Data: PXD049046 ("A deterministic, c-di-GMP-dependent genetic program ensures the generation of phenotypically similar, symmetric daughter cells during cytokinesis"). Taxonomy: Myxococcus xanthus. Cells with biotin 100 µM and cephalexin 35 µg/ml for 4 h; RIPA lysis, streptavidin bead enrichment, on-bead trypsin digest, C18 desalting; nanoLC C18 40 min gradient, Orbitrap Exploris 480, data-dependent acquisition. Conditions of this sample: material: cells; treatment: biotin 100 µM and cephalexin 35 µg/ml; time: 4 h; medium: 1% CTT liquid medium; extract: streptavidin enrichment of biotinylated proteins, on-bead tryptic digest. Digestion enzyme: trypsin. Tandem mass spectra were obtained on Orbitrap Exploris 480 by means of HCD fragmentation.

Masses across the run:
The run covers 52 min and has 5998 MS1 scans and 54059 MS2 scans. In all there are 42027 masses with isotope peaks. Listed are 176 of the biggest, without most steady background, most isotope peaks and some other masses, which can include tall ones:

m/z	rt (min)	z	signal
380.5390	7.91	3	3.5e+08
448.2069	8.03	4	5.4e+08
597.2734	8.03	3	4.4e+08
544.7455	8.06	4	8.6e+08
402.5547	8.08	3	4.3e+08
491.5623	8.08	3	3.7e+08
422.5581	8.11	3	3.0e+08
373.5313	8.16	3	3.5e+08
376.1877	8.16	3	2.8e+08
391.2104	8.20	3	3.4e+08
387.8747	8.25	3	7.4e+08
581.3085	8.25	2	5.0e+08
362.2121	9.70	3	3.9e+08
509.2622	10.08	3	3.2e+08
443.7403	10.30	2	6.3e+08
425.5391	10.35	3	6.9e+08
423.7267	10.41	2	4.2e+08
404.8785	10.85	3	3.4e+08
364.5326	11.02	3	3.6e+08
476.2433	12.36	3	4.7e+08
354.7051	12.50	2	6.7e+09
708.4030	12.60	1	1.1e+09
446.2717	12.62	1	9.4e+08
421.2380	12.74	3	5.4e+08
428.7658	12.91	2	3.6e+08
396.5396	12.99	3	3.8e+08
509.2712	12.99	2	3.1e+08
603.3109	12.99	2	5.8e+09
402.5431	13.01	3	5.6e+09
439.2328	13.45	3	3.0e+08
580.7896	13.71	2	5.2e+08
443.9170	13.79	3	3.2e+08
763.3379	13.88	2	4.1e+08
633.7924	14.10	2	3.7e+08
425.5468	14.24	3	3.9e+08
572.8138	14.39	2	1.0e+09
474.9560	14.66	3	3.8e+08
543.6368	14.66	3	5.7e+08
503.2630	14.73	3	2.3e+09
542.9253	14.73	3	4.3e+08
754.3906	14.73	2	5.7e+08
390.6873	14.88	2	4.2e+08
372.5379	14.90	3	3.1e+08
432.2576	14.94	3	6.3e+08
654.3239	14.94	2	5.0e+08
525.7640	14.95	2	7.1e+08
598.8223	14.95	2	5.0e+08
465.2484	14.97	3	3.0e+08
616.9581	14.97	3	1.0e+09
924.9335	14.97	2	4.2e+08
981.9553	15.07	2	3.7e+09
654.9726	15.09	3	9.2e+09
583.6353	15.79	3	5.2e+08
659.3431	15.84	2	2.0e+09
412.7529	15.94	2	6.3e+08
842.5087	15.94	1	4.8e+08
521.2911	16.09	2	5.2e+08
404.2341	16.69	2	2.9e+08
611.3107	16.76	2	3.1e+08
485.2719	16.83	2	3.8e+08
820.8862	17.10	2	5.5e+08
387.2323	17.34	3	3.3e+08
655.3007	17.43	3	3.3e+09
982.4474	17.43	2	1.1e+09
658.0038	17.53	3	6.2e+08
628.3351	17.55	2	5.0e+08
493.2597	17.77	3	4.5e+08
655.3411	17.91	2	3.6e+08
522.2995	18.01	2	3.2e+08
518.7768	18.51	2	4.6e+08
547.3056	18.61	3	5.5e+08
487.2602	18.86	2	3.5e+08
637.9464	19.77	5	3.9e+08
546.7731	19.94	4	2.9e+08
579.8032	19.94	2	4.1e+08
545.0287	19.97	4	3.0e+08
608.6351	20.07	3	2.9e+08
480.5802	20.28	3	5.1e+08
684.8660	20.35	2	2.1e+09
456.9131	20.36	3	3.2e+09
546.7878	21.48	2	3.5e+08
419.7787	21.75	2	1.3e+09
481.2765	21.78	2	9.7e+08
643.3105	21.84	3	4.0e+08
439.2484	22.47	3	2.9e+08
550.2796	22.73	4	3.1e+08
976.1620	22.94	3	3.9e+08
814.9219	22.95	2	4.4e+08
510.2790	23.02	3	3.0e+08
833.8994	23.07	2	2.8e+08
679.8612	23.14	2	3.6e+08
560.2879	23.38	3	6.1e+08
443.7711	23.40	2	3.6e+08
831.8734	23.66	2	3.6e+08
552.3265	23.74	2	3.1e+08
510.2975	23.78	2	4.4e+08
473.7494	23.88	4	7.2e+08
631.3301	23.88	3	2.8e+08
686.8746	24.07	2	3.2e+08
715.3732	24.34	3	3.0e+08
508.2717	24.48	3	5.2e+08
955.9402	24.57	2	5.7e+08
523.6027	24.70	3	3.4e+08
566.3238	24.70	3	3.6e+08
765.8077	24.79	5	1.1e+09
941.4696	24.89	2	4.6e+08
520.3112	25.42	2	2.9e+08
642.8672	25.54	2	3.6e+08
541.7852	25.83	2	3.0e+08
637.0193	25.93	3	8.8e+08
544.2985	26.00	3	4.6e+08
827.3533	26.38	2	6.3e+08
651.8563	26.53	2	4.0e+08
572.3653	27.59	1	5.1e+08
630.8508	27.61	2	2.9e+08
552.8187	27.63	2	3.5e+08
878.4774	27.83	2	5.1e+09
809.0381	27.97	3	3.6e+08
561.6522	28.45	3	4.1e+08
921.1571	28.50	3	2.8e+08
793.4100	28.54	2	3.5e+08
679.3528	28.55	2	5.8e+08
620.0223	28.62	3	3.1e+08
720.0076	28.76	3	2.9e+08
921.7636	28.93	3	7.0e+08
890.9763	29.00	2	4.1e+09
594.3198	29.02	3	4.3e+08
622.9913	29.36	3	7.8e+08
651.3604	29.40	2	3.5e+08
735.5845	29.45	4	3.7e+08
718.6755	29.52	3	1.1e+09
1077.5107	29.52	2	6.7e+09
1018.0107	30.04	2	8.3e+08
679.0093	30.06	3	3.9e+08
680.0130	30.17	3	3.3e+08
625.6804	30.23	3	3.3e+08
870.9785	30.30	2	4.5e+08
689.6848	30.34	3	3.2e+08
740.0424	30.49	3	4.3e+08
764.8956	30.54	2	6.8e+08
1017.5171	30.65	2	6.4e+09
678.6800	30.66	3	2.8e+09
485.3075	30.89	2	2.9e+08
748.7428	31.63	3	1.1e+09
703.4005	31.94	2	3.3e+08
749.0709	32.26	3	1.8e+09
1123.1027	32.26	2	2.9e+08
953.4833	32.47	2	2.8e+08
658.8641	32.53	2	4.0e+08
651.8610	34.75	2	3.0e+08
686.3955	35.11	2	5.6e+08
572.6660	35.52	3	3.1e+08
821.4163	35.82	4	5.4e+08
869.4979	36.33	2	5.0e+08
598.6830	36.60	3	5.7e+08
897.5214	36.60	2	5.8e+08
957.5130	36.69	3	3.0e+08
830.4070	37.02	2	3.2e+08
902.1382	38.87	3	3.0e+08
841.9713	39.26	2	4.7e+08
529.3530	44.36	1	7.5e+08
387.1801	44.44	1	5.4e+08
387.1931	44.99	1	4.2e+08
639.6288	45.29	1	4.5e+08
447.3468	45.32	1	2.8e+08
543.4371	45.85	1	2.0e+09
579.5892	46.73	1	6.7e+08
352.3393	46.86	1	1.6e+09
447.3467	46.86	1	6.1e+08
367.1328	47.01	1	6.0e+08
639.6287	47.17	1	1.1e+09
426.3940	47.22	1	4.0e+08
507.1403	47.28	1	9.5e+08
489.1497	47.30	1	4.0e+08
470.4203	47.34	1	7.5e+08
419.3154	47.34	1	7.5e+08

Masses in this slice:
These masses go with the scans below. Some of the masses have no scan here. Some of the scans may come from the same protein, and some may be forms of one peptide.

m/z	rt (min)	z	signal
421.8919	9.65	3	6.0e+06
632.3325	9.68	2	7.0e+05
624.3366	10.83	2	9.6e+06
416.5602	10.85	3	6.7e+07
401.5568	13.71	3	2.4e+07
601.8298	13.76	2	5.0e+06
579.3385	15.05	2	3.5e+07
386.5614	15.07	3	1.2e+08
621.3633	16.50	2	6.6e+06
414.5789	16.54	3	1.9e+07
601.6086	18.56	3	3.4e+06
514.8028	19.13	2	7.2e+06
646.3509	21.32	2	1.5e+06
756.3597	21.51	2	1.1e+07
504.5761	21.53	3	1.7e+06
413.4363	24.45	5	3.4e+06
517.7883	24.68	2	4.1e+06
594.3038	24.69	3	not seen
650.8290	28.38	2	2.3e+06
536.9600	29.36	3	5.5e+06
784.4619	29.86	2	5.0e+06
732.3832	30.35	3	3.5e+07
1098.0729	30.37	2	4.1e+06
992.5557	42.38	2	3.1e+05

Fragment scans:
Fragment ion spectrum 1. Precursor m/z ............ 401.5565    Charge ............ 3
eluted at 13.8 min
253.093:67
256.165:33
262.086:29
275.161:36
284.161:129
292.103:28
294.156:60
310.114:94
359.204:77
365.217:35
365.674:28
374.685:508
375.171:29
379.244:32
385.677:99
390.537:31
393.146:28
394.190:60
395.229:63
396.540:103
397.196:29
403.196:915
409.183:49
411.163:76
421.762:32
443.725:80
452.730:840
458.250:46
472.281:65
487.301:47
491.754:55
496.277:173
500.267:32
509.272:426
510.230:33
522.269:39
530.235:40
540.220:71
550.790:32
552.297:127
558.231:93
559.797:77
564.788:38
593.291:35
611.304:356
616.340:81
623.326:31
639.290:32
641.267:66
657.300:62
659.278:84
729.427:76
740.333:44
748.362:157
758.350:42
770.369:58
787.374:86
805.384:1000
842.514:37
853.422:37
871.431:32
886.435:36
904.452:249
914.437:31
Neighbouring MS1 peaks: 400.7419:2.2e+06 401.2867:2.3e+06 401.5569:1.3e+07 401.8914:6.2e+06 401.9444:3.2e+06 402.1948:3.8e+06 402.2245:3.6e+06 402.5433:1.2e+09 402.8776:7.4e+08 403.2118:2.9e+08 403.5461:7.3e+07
Candidates:
  VC[Carbamidomethyl]TLLEKPSR | probable
Source protein: Hypoxanthine phosphoribosyltransferase (hpt, A0A4Y6CES9)
Ion assignments: 359.20 y3; 365.22 y6²⁺; 421.76 y7²⁺; 472.28 y8²⁺; 487.30 y4; 552.30 y9²⁺; 616.34 y5; 729.43 y6; 842.51 y7
Likely interfering peptide: STLVGHDTFTK (3+), giving 395.23 y3; 496.28 y4; 611.30 y5; 748.36 y6; 805.38 y7; 904.45 y8

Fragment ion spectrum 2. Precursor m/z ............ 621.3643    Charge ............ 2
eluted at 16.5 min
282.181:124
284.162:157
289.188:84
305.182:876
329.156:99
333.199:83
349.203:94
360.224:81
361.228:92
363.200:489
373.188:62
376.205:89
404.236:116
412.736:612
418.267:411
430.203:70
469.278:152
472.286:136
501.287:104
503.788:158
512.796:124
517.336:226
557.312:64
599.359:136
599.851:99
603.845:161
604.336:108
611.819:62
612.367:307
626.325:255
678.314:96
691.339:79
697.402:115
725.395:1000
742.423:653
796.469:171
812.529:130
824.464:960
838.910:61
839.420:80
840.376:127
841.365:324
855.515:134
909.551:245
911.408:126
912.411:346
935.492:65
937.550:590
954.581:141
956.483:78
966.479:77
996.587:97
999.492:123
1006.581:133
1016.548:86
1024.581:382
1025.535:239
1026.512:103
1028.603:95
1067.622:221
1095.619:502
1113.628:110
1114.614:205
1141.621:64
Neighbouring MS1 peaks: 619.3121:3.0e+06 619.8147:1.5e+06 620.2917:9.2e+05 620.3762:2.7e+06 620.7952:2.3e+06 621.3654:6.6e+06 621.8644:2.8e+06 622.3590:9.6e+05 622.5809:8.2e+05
Candidates:
  GRDTPVVVLSAK | secure
Source protein: DNA-binding response regulator (BHS09_06655, A0AAE6KQY1)
Ion assignments: 305.18 y3; 329.16 b3; 363.20 b7²⁺; 412.74 b8²⁺; 418.27 y4; 430.20 b4; 469.28 b9²⁺; 503.79 b10-H2O²⁺; 512.80 b10²⁺; 517.34 y5; 612.37 p-H2O²⁺; 626.33 b6; 697.40 a7; 725.40 b7; 796.47 a8; 812.53 y8; 824.46 b8; 909.55 a9; 937.55 b9; 996.59 a10; 1006.58 b10-H2O; 1024.58 b10; 1028.60 y10; 1067.62 a11; 1095.62 b11

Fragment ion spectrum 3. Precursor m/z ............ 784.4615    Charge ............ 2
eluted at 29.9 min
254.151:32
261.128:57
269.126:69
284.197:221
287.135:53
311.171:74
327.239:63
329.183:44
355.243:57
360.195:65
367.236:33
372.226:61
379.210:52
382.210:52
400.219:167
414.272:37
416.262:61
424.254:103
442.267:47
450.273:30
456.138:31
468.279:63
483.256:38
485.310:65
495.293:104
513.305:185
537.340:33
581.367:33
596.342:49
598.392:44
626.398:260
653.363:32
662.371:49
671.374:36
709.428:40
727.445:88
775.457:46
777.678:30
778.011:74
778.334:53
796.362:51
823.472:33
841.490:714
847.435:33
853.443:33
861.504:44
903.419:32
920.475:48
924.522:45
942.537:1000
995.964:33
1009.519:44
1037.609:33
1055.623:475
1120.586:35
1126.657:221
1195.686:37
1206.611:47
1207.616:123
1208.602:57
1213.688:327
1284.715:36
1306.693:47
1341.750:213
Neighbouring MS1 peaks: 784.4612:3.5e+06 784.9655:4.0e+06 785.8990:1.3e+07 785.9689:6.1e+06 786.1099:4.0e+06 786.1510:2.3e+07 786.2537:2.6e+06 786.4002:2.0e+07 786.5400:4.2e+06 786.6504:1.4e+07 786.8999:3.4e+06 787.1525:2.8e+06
Candidates:
  LLGASALTGGTPLGLAR | secure
Source protein: NADH-quinone oxidoreductase subunit N (nuoN, Q1DDD3)
Ion assignments: 284.20 b3; 287.14 internal GASA; 329.18 internal LGAS; 414.27 a5; 416.26 y4; 424.25 b5-H2O; 442.27 b5; 485.31 a6; 495.29 b6-H2O; 513.31 b6; 598.39 a7; 626.40 b7; 662.37 y15-H2O²⁺; 671.37 y15²⁺; 709.43 b8-H2O; 727.45 b8; 775.46 p-H2O²⁺; 823.47 b10-H2O; 841.49 b10; 924.52 b11-H2O; 942.54 b11; 1037.61 y11-H2O; 1055.62 y11; 1126.66 y12; 1195.69 y13-H2O; 1213.69 y13; 1284.72 y14; 1341.75 y15

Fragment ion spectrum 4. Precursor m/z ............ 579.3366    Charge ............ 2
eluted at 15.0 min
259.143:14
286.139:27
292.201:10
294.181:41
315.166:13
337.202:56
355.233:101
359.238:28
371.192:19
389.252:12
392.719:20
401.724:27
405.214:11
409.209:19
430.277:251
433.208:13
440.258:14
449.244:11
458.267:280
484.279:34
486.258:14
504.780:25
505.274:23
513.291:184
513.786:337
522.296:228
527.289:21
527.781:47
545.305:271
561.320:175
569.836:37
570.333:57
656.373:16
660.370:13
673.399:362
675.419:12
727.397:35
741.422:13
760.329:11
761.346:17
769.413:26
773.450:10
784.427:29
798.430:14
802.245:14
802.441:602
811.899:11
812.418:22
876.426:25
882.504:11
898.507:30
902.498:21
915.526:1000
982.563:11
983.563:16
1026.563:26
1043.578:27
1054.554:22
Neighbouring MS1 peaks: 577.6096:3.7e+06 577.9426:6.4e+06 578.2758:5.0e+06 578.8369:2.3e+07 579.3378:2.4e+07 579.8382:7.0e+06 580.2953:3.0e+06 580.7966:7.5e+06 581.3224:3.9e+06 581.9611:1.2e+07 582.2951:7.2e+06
Candidates:
  VRELAAEITR | probable
Source protein: Hypoxanthine phosphoribosyltransferase (hpt, A0A4Y6CES9)
Ion assignments: 259.14 y2-NH3; 389.25 y3; 570.33 p-H2O²⁺; 660.37 y6; 769.41 b7; 773.45 y7; 882.50 b8; 902.50 y8; 983.56 b9
Likely interfering peptide: LQIEKDALAR (2+), giving 355.23 b3; 359.24 y3; 430.28 y4; 484.28 b4; 545.31 y5; 673.40 y6; 727.40 b6; 802.44 y7; 915.53 y8; 982.56 b9

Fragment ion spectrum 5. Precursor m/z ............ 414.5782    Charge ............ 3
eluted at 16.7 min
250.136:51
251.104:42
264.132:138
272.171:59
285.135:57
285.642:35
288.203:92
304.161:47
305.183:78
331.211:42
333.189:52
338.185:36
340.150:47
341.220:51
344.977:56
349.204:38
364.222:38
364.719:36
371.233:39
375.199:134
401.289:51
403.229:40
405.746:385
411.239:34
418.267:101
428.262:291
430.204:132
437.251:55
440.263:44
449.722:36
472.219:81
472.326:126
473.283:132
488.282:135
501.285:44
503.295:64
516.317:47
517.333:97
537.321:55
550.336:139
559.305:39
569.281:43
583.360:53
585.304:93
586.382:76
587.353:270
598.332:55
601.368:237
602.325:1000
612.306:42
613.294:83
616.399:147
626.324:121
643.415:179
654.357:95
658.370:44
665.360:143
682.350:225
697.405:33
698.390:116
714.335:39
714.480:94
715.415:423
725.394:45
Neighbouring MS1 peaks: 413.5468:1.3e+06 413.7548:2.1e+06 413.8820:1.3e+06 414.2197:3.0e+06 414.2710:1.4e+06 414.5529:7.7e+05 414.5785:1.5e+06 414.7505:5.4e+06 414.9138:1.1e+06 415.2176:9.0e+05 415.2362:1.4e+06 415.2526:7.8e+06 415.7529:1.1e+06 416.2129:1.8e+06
Same neutral mass as scan 2, at another charge and at about the same time. Shared peaks include that scan's b4, b6, b7, y3, y4 and y5.
Candidates:
  GRDTPVVVLSAK | probable
Source protein: DNA-binding response regulator (BHS09_06655, A0AAE6KQY1)
Ion assignments: 264.13 b5²⁺; 305.18 y3; 418.27 y4; 430.20 b4; 517.33 y5; 598.33 a6; 616.40 y6; 626.32 b6; 725.39 b7

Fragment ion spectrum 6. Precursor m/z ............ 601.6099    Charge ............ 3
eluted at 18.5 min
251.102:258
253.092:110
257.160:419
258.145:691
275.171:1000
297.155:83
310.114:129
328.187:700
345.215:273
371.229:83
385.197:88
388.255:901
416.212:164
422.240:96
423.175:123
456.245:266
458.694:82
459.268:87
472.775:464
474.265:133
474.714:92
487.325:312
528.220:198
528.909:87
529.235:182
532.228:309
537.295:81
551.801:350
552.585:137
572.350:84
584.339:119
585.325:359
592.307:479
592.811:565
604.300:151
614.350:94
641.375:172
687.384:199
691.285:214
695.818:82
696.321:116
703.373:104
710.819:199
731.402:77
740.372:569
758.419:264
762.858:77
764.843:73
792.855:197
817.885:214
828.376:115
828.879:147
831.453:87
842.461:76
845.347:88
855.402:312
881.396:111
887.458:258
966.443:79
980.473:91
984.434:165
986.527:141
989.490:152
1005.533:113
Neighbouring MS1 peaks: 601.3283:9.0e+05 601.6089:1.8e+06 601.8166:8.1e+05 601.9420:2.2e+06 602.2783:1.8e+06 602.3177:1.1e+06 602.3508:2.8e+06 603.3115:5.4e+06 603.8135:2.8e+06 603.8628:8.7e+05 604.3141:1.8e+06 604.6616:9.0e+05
Candidates: none found

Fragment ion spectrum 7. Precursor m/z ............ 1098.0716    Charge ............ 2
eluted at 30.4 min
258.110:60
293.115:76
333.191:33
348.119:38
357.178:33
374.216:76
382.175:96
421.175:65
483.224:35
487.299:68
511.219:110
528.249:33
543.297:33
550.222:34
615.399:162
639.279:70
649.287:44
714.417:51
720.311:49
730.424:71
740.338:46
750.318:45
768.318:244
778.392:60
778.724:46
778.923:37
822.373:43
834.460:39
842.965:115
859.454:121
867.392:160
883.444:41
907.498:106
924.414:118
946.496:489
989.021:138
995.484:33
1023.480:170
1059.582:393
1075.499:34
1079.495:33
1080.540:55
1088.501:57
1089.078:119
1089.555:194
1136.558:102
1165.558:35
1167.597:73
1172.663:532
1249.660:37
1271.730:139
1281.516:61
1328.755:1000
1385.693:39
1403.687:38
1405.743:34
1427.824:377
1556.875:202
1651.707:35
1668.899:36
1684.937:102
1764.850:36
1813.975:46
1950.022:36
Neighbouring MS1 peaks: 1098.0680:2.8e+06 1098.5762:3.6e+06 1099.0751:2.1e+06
Candidates:
  AFYEQEVGVLISEDKLQAR | secure
Source protein: Hypoxanthine phosphoribosyltransferase (hpt, A0A4Y6CES9)
Ion assignments: 258.11 internal EQ; 293.12 internal YE; 357.18 internal QEV; 374.22 y3; 382.18 b3; 421.18 internal YEQ; 483.22 a4; 487.30 y4; 511.22 b4; 615.40 y5; 639.28 b5; 714.42 y13²⁺; 730.42 y6; 750.32 b6-H2O; 768.32 b6; 834.46 y15-NH3²⁺; 842.97 y15²⁺; 859.45 y7; 867.39 b7; 907.50 y16²⁺; 924.41 b8; 946.50 y8; 989.02 y17²⁺; 995.48 a9; 1023.48 b9; 1059.58 y9; 1089.08 p-H2O²⁺; 1089.56 p-NH3²⁺; 1136.56 b10; 1172.66 y10; 1249.66 b11; 1271.73 y11; 1328.76 y12; 1427.82 y13; 1556.88 y14; 1684.94 y15; 1813.98 y16; 1950.02 b17

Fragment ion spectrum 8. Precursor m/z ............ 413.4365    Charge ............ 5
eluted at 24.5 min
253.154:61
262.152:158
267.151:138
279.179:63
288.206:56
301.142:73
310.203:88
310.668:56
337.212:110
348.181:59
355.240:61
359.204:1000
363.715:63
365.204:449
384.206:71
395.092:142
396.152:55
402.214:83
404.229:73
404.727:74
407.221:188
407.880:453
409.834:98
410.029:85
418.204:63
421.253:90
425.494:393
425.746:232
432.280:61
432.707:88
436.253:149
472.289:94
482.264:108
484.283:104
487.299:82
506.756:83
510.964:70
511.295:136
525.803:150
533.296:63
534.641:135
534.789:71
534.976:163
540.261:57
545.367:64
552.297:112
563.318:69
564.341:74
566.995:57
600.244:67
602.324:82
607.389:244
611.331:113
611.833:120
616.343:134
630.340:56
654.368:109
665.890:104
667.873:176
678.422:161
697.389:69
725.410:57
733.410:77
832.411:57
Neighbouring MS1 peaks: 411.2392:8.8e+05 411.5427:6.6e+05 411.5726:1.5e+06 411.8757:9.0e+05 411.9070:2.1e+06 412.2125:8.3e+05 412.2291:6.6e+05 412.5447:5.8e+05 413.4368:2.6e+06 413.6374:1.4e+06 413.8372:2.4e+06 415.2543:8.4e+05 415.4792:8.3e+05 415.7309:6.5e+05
Relative to scan 1, this peptide measures about 860.50 Da heavier. The peaks in common include scan 1's y3, y4, y5, y8²⁺ and y9²⁺.
Candidates:
  ARHPASLKVC[Carbamidomethyl]TLLEKPSR | secure
Source protein: Hypoxanthine phosphoribosyltransferase (hpt, A0A4Y6CES9)
Ion assignments: 262.15 y2; 267.15 b5²⁺; 310.67 b6²⁺; 337.21 a3; 348.18 b3-NH3; 359.20 y3; 365.20 b3; 409.83 p-H2O⁵⁺; 410.03 p-NH3⁵⁺; 472.29 y8²⁺; 487.30 y4; 510.96 y13³⁺; 533.30 b5; 534.64 y14³⁺; 534.98 y14³⁺+i; 552.30 y9²⁺; 567.00 y15³⁺; 602.32 b6-H2O; 611.33 b11²⁺; 611.83 b11²⁺+i; 616.34 y5; 665.89 y11²⁺; 667.87 b12²⁺; 733.41 b7

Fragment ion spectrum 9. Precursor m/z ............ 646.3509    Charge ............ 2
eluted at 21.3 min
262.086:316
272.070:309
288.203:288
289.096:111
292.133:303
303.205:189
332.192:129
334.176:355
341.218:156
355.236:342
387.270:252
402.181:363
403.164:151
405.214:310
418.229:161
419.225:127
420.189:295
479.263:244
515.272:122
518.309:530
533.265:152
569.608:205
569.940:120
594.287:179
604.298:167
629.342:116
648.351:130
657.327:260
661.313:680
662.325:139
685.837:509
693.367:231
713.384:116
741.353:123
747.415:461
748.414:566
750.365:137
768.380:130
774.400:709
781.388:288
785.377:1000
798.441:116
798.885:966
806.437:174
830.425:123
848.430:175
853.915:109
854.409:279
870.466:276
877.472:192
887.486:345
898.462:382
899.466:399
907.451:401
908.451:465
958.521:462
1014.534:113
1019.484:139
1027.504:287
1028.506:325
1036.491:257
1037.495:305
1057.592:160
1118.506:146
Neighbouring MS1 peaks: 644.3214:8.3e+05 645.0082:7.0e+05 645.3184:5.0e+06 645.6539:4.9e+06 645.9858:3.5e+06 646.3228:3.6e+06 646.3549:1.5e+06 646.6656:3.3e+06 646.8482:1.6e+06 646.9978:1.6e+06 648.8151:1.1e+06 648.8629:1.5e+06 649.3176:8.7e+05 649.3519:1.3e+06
Candidates: unidentified
Seems to contain ions of: EIREEAGIEC[Carbamidomethyl]TQMVLR (3+), giving 288.20 y2; 387.27 y3; 518.31 y4; 747.42 y6; 785.38 b7; 898.46 b8; 907.45 y7; 1027.50 b9; 1036.49 y8

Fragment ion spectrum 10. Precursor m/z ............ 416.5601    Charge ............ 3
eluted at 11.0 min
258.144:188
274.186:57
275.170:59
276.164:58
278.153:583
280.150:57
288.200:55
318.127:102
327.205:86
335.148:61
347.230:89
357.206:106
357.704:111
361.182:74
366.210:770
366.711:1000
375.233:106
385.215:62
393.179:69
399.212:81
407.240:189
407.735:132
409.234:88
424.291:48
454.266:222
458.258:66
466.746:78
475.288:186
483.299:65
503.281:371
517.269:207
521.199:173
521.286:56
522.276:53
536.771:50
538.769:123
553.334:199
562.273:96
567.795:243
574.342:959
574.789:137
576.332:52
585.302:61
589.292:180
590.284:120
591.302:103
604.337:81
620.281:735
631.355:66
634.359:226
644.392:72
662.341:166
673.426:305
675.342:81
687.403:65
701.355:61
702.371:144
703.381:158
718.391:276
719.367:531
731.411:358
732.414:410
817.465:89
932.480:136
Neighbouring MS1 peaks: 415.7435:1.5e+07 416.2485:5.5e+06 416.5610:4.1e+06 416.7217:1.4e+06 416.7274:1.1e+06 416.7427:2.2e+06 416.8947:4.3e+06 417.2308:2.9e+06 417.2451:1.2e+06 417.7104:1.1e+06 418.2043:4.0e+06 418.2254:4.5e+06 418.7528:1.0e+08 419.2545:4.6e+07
Candidates:
  ITTDVSKPMAGK | probable
Source protein: Hypoxanthine phosphoribosyltransferase (hpt, A0A4Y6CES9)
Ion assignments: 258.14 y3-NH3; 275.17 y3; 409.23 y8²⁺; 466.75 y9²⁺; 517.27 y10²⁺; 567.80 y11²⁺; 631.36 y6; 701.36 y7-NH3; 718.39 y7; 817.47 y8; 932.48 y9
Likely interfering peptide: VPLKDMK (2+), giving 278.15 y2; 393.18 y3; 553.33 b5; 634.36 y5; 731.41 y6

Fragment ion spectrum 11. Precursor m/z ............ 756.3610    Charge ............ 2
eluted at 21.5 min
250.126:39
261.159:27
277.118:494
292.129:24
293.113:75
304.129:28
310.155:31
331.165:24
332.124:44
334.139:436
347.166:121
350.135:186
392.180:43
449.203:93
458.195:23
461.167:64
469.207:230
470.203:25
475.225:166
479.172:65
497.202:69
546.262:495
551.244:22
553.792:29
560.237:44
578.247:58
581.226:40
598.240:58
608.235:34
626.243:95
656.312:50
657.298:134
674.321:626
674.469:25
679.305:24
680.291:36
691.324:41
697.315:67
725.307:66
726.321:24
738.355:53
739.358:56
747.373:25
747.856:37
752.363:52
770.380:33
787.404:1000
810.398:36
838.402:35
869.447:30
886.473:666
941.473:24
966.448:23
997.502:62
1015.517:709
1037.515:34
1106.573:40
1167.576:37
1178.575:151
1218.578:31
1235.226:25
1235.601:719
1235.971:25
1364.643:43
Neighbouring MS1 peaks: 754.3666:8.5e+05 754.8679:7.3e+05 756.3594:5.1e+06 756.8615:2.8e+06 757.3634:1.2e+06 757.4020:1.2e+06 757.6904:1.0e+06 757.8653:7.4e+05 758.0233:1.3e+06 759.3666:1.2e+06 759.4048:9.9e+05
Candidates:
  FEGYEVLQAQDGR | secure
Source protein: DNA-binding response regulator (BHS09_06655, A0AAE6KQY1)
Ion assignments: 277.12 b2; 293.11 internal YE; 332.12 internal EGY-H2O; 334.14 b3; 347.17 y3; 350.14 internal EGY; 392.18 internal YEV; 449.20 internal GYEV; 458.20 y4-NH3; 469.21 a4; 475.23 y4; 497.20 b4; 546.26 y5; 608.24 b5-H2O; 626.24 b5; 656.31 y6-H2O; 657.30 y6-NH3; 674.32 y6; 697.32 a6; 725.31 b6; 770.38 y7-NH3; 787.40 y7; 810.40 a7; 838.40 b7; 869.45 y8-NH3; 886.47 y8; 966.45 b8; 997.50 y9-H2O; 1015.52 y9; 1178.58 y10; 1218.58 y11-NH3; 1235.60 y11; 1364.64 y12

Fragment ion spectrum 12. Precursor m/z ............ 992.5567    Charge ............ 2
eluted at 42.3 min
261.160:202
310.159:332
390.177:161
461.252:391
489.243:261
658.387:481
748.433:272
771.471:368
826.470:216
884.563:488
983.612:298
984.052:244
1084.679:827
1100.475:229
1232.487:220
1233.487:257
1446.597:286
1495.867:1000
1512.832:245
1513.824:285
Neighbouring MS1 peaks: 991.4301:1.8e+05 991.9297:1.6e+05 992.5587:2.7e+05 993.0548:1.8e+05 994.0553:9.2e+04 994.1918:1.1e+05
Candidates: not identified

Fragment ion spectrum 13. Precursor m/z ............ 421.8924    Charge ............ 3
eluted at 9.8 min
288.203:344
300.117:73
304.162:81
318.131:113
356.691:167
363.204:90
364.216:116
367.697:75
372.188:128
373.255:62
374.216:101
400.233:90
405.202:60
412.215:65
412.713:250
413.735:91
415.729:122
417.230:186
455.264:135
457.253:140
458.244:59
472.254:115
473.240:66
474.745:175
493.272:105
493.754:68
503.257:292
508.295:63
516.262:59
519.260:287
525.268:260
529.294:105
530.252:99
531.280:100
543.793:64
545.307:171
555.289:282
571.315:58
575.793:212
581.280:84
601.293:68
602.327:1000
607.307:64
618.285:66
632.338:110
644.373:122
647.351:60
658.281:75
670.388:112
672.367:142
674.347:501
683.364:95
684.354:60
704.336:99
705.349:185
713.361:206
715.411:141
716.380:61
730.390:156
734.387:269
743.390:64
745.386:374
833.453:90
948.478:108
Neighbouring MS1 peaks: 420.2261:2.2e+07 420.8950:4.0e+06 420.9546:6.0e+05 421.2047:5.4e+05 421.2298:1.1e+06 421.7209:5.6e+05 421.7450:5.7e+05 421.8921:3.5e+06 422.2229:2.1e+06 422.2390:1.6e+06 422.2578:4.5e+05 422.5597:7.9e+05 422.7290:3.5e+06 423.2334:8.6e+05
Compared with scan 10, this peptide measures about 16.00 Da heavier. Shifted by that mass, divided by the ion's charge: scan 10's y6 to 647.35, y7 to 734.39, y8 to 833.45, y8²⁺ to 417.23, y9 to 948.48.
Candidates:
  ITTDVSKPM[Oxidation]AGK | secure
Source protein: Hypoxanthine phosphoribosyltransferase (hpt, A0A4Y6CES9)
Ion assignments: 367.70 y7²⁺; 417.23 y8²⁺; 455.26 y5-CH4SO; 474.75 y9²⁺; 493.27 y10-CH4SO²⁺; 516.26 y10-H2O²⁺; 519.26 y5; 525.27 y10²⁺; 543.79 y11-CH4SO²⁺; 575.79 y11²⁺; 632.34 p²⁺; 647.35 y6; 670.39 y7-CH4SO; 716.38 y7-H2O; 734.39 y7; 833.45 y8; 948.48 y9
Likely interfering peptide: VAEGDVVR (2+), giving 373.26 y3; 545.31 y5; 674.35 y6; 745.39 y7

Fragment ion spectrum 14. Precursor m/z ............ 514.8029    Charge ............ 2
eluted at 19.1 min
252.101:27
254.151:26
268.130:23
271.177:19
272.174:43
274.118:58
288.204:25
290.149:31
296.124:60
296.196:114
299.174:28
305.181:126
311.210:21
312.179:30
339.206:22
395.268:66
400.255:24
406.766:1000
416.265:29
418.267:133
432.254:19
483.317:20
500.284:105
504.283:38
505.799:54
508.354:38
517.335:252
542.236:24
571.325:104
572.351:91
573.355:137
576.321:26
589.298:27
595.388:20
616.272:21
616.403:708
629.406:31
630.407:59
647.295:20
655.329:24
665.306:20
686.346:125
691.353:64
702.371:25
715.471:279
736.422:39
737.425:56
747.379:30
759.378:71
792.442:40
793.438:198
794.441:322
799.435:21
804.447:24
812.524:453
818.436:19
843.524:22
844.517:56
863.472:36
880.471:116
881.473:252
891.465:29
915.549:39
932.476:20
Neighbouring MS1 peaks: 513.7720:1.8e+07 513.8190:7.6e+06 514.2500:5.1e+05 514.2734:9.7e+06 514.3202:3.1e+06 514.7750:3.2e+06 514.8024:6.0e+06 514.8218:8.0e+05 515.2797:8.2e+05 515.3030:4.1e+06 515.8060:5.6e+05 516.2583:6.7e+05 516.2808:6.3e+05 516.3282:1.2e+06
Relative to scan 5, this peptide measures about 213.12 Da lighter. Recurring here: scan 5's y3, y4, y5 and y6.
Candidates:
  DTPVVVLSAK | secure
Source protein: DNA-binding response regulator (BHS09_06655, A0AAE6KQY1)
Ion assignments: 296.12 b3-H2O; 296.20 internal PVV; 305.18 y3; 395.27 internal PVVV; 400.26 y4-H2O; 406.77 y8²⁺; 418.27 y4; 505.80 p-H2O²⁺; 517.34 y5; 616.40 y6; 715.47 y7; 793.44 b8-H2O; 812.52 y8

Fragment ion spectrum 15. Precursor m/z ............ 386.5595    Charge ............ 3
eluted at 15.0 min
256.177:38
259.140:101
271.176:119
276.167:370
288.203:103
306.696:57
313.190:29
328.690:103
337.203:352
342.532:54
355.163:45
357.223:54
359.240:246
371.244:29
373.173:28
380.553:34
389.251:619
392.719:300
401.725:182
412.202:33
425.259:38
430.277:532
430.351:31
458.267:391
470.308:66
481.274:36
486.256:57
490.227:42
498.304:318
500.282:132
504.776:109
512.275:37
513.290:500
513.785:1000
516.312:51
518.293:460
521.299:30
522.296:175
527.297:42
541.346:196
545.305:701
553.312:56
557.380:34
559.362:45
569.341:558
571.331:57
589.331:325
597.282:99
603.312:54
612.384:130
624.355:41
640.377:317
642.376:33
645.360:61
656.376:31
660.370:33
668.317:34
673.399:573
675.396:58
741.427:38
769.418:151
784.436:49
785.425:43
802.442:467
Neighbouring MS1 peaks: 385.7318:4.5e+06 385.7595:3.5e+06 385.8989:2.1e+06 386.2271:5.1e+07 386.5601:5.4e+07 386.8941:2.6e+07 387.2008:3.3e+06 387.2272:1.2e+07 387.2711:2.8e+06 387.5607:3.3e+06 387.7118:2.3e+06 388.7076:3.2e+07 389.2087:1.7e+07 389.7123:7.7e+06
Same neutral mass as scan 4, in a different charge state and at about the same time. Recurring here: scan 4's b7, y3 and y6.
Candidates:
  VRELAAEITR | secure
Source protein: Hypoxanthine phosphoribosyltransferase (hpt, A0A4Y6CES9)
Ion assignments: 256.18 b2; 259.14 y2-NH3; 276.17 y2; 357.22 a3; 371.24 y3-H2O; 380.55 p-H2O³⁺; 389.25 y3; 470.31 a4; 481.27 b4-NH3; 498.30 b4; 500.28 y4-H2O; 518.29 y4; 541.35 a5; 569.34 b5; 589.33 y5; 612.38 a6; 640.38 b6; 660.37 y6; 741.43 a7; 769.42 b7
Likely interfering peptide: LQIEKDALAR (3+), giving 359.24 y3; 430.28 y4; 545.31 y5; 673.40 y6; 802.44 y7

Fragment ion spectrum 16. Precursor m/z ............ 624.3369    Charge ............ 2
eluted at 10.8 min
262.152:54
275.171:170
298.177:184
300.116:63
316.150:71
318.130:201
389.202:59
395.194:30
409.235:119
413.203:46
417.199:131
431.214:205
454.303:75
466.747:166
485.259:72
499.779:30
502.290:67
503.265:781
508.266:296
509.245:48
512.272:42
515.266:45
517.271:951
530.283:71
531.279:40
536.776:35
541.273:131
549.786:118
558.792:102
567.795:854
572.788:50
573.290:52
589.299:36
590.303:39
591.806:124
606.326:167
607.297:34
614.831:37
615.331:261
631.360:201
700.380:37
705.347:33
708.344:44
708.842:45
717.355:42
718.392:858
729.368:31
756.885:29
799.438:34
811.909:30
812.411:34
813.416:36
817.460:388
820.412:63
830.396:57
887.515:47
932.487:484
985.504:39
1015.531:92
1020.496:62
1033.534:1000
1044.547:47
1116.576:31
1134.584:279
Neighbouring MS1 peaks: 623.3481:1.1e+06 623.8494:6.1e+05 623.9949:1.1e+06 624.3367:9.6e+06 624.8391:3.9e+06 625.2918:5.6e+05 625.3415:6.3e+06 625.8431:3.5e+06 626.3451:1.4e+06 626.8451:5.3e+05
Same neutral mass as scan 10, at another charge and at about the same time. The peaks in common include scan 10's y6, y7, y8, y8²⁺, y9, y9²⁺, y10²⁺ and y11²⁺.
Candidates:
  ITTDVSKPMAGK | secure
Source protein: Hypoxanthine phosphoribosyltransferase (hpt, A0A4Y6CES9)
Ion assignments: 275.17 y3; 298.18 b3-H2O; 316.15 internal TDV; 318.13 internal TTD; 409.24 y8²⁺; 413.20 b4-H2O; 417.20 internal TTDV; 431.21 b4; 466.75 y9²⁺; 502.29 a5; 503.27 y5; 508.27 y10-H2O²⁺; 512.27 b5-H2O; 517.27 y10²⁺; 530.28 b5; 558.79 y11-H2O²⁺; 567.80 y11²⁺; 615.33 p-H2O²⁺; 631.36 y6; 700.38 y7-H2O; 718.39 y7; 817.46 y8; 932.49 y9; 1015.53 y10-H2O; 1033.53 y10; 1044.55 b10; 1116.58 y11-H2O; 1134.58 y11

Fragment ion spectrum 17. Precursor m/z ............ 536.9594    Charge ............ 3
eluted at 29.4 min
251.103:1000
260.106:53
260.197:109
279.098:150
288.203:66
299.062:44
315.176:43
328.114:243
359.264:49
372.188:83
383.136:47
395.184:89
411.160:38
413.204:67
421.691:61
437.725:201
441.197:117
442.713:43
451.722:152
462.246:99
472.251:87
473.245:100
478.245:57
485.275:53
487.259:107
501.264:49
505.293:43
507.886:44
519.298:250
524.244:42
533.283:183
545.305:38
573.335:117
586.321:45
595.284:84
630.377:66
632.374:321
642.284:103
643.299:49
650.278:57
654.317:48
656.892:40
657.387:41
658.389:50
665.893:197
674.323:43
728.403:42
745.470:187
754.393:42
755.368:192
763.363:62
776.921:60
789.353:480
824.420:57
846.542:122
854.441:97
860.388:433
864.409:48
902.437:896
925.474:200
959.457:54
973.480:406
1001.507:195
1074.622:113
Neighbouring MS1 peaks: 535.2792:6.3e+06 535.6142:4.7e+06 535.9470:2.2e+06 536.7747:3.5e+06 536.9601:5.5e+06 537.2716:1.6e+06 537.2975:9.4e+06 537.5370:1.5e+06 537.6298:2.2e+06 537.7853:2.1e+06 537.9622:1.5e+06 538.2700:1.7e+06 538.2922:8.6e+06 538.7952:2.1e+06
Candidates:
  DYAGKDLTLIC[Carbamidomethyl]VLK | secure
Source protein: Hypoxanthine phosphoribosyltransferase (hpt, A0A4Y6CES9)
Ion assignments: 251.10 a2; 260.20 y2; 279.10 b2; 359.26 y3; 372.19 internal AGKD; 519.30 y4; 630.38 y11²⁺; 632.37 y5; 650.28 b6; 656.89 y12-H2O²⁺; 657.39 y12-H2O²⁺+i; 665.89 y12²⁺; 745.47 y6; 763.36 b7; 864.41 b8; 1074.62 y9
Likely interfering peptide: SHADLAPYIDHTLLKPEAR (4+), giving 411.16 b4; 472.25 y4; 524.24 b5; 595.28 b6

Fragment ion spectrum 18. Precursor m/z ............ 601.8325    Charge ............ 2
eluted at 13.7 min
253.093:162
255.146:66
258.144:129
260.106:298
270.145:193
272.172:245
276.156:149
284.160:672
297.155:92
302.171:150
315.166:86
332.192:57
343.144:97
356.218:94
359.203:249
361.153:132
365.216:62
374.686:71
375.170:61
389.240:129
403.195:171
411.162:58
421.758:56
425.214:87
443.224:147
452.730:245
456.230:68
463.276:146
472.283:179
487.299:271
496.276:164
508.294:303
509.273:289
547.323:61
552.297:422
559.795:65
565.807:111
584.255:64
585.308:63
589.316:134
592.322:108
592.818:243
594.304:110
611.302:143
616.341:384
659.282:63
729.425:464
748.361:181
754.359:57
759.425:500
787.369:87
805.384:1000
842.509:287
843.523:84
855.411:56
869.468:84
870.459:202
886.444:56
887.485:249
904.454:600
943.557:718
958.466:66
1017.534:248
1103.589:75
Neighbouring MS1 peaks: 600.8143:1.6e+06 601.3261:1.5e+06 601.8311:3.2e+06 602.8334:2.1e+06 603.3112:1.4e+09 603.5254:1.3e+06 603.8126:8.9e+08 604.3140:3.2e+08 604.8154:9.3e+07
The same neutral mass as scan 1, at another charge and at about the same time. The peaks in common include that scan's y4, y5, y6, y6²⁺, y7, y7²⁺, y8²⁺ and y9²⁺.
Candidates:
  VC[Carbamidomethyl]TLLEKPSR | secure
Source protein: Hypoxanthine phosphoribosyltransferase (hpt, A0A4Y6CES9)
Ion assignments: 260.11 b2; 343.14 b3-H2O; 356.22 internal LLE; 359.20 y3; 361.15 b3; 365.22 y6²⁺; 375.17 internal C[Carbamidomethyl]TL; 421.76 y7²⁺; 456.23 b4-H2O; 463.28 y8-H2O²⁺; 472.28 y8²⁺; 487.30 y4; 552.30 y9²⁺; 616.34 y5; 729.43 y6; 842.51 y7; 943.56 y8; 1103.59 y9

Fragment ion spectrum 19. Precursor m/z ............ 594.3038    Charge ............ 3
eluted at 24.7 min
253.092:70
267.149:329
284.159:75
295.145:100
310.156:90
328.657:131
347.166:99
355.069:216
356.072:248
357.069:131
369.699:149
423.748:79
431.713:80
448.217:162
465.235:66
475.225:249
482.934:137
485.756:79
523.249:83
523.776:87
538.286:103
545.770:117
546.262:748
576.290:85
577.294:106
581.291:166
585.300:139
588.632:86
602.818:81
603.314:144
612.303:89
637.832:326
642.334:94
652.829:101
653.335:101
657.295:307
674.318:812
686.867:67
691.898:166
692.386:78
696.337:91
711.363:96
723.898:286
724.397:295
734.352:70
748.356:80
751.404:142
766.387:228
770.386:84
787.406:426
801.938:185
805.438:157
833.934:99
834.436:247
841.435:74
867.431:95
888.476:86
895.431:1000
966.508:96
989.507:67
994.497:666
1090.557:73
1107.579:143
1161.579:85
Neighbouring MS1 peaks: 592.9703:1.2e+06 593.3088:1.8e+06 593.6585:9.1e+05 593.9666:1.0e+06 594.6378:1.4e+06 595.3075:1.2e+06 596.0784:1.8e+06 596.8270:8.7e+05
Relative to scan 11, the neutral mass is about 269.18 Da heavier. Shared peaks include that scan's y3, y4, y5, y6 and y7. Shifted by that mass: that scan's b4 to 766.39 (b6 here), b5 to 895.43 (b7 here), b6 to 994.50 (b8 here), b7 to 1107.58 (b9 here).
Candidates:
  LRFEGYEVLQAQDGR | secure
Source protein: DNA-binding response regulator (BHS09_06655, A0AAE6KQY1)
Ion assignments: 328.66 y6-H2O²⁺; 347.17 y3; 448.22 b7²⁺; 475.23 y4; 546.26 y5; 588.63 p-NH3³⁺; 657.30 y6-NH3; 674.32 y6; 766.39 b6; 770.39 y7-NH3; 787.41 y7; 867.43 a7; 895.43 b7; 966.51 a8; 994.50 b8; 1090.56 b9-NH3; 1107.58 b9

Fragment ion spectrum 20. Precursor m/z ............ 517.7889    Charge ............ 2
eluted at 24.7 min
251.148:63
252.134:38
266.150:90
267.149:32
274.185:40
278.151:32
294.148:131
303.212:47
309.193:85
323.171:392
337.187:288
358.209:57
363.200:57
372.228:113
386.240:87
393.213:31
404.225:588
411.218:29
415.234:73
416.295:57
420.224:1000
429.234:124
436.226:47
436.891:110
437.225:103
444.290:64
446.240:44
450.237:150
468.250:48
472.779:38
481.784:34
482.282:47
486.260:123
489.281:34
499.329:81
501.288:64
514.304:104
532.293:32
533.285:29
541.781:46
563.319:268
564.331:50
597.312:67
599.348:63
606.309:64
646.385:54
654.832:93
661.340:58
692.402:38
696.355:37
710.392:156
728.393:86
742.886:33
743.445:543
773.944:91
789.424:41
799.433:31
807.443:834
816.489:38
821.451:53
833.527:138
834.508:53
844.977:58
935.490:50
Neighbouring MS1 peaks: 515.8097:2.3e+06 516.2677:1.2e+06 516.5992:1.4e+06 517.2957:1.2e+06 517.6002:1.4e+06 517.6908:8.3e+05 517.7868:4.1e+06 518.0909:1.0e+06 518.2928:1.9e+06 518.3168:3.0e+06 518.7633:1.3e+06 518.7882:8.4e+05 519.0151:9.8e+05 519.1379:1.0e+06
Candidates:
  NIPFIGVM[Oxidation]K | secure
Source protein: Hypoxanthine phosphoribosyltransferase (hpt, A0A4Y6CES9)
Ion assignments: 294.15 y2; 372.23 y7-CH4SO²⁺; 386.24 y4-CH4SO; 393.21 y3; 404.23 y7²⁺; 415.23 internal PFIG; 450.24 y4; 514.30 internal PFIGV; 563.32 y5; 661.34 internal PFIGVM[Oxidation]; 710.39 y6; 743.45 y7-CH4SO; 807.44 y7

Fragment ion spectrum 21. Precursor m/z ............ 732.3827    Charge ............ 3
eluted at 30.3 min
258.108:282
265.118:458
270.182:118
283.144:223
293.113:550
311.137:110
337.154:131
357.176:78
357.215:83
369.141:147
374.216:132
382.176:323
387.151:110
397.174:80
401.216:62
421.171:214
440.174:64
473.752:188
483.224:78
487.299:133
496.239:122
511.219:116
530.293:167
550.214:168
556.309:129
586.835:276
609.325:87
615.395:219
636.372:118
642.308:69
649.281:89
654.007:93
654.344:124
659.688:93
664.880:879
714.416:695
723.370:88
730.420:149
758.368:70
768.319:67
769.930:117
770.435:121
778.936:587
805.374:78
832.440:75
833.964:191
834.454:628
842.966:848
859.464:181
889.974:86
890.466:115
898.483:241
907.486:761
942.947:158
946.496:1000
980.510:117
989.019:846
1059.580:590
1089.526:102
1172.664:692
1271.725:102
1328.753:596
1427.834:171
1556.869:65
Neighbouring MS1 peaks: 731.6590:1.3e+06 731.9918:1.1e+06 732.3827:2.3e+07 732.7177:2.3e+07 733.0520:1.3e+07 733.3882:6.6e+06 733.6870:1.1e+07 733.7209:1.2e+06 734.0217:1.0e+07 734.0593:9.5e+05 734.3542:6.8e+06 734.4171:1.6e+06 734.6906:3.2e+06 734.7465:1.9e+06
The same neutral mass as scan 7, in a different charge state and at about the same time. The peaks in common include that scan's y11, y12, y13, y13²⁺, y14, y15²⁺, y16²⁺ and y17²⁺.
Candidates:
  AFYEQEVGVLISEDKLQAR | secure
Source protein: Hypoxanthine phosphoribosyltransferase (hpt, A0A4Y6CES9)
Ion assignments: 258.11 internal EQ; 265.12 internal YE-CO; 270.18 internal GVL; 283.14 internal FY-CO; 293.11 internal YE; 311.14 internal FY; 357.18 internal QEV; 357.22 internal DKL; 369.14 internal EQE-H2O; 374.22 y3; 382.18 b3; 387.15 internal EQE; 421.17 internal YEQ; 473.75 y8²⁺; 483.22 a4; 487.30 y4; 511.22 b4; 530.29 y9²⁺; 550.21 internal YEQE; 586.84 y10²⁺; 615.40 y5; 636.37 y11²⁺; 664.88 y12²⁺; 714.42 y13²⁺; 730.42 y6; 768.32 b6; 769.93 y14-H2O²⁺; 770.44 y14-H2O²⁺+i; 778.94 y14²⁺; 833.96 y15-H2O²⁺; 834.45 y15-NH3²⁺; 842.97 y15²⁺; 859.46 y7; 898.48 y16-H2O²⁺; 907.49 y16²⁺; 946.50 y8; 980.51 y17-NH3²⁺; 989.02 y17²⁺; 1059.58 y9; 1172.66 y10; 1271.73 y11; 1328.75 y12; 1427.83 y13; 1556.87 y14

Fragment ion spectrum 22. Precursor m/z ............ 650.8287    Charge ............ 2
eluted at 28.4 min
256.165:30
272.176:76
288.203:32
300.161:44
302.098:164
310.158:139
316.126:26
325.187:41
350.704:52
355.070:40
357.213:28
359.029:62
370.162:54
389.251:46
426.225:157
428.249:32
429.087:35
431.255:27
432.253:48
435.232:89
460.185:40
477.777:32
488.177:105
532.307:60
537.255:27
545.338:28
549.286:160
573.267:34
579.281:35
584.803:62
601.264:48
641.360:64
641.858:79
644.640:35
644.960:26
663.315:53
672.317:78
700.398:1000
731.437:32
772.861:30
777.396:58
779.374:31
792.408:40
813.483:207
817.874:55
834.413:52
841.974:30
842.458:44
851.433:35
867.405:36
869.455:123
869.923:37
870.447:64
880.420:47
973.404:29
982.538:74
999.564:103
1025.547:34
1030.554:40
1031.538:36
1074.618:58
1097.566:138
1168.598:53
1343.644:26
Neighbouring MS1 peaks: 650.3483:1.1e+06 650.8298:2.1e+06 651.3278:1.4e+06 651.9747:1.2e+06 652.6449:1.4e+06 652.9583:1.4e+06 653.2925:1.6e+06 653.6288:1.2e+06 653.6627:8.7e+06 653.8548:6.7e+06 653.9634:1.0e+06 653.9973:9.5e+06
Candidates:
  DGEWLPVDTLR | secure
Source protein: 2-oxoglutarate-dependent ethylene/succinate-forming enzyme (BHS09_07240, A0AAE6FX91)
Ion assignments: 288.20 y2; 302.10 b3; 350.70 y6²⁺; 389.25 y3; 460.19 a4; 488.18 b4; 573.27 a5; 584.80 y10-NH3²⁺; 601.26 b5; 700.40 y6; 779.37 b7-H2O; 813.48 y7; 982.54 y8-NH3; 999.56 y8; 1168.60 y10-NH3

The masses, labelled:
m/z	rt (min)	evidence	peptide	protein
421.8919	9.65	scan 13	ITTDVSKPM[Oxidation]AGK	hpt
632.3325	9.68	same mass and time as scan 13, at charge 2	ITTDVSKPM[Oxidation]AGK	hpt
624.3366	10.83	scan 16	ITTDVSKPMAGK	hpt
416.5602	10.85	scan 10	ITTDVSKPMAGK	hpt
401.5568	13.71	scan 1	VC[Carbamidomethyl]TLLEKPSR	hpt
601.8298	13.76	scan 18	VC[Carbamidomethyl]TLLEKPSR	hpt
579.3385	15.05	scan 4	VRELAAEITR	hpt
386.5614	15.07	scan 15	VRELAAEITR	hpt
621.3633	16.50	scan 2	GRDTPVVVLSAK	DNA-binding response regulator (A0AAE6KQY1)
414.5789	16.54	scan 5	GRDTPVVVLSAK	DNA-binding response regulator (A0AAE6KQY1)
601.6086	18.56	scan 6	unknown	-
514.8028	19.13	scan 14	DTPVVVLSAK	DNA-binding response regulator (A0AAE6KQY1)
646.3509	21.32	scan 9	unknown	-
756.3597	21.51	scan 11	FEGYEVLQAQDGR	DNA-binding response regulator (A0AAE6KQY1)
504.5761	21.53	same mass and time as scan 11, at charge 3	FEGYEVLQAQDGR	DNA-binding response regulator (A0AAE6KQY1)
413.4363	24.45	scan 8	ARHPASLKVC[Carbamidomethyl]TLLEKPSR	hpt
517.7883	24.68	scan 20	NIPFIGVM[Oxidation]K	hpt
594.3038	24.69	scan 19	LRFEGYEVLQAQDGR	DNA-binding response regulator (A0AAE6KQY1)
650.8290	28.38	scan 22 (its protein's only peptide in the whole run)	DGEWLPVDTLR	2-oxoglutarate-dependent ethylene/succinate-forming enzyme (A0AAE6FX91) (rests on one peptide)
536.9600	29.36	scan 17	DYAGKDLTLIC[Carbamidomethyl]VLK	hpt
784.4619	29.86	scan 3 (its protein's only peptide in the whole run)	LLGASALTGGTPLGLAR	nuoN (rests on one peptide)
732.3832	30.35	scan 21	AFYEQEVGVLISEDKLQAR	hpt
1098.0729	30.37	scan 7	AFYEQEVGVLISEDKLQAR	hpt
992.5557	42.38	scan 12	unknown	-

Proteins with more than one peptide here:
- Scans 1, 4, 7, 8, 10, 13, 15, 16, 17, 18, 20 and 21: 7 peptides of Hypoxanthine phosphoribosyltransferase (hpt, A0A4Y6CES9). These scans cover residues 2-44, 83-94, 118-135 and 167-175 of its 177 residues.
- Scans 2, 5, 11, 14 and 19: 4 peptides of DNA-binding response regulator (BHS09_06655, A0AAE6KQY1). These scans cover residues 25-39 and 75-86 of its 232 residues.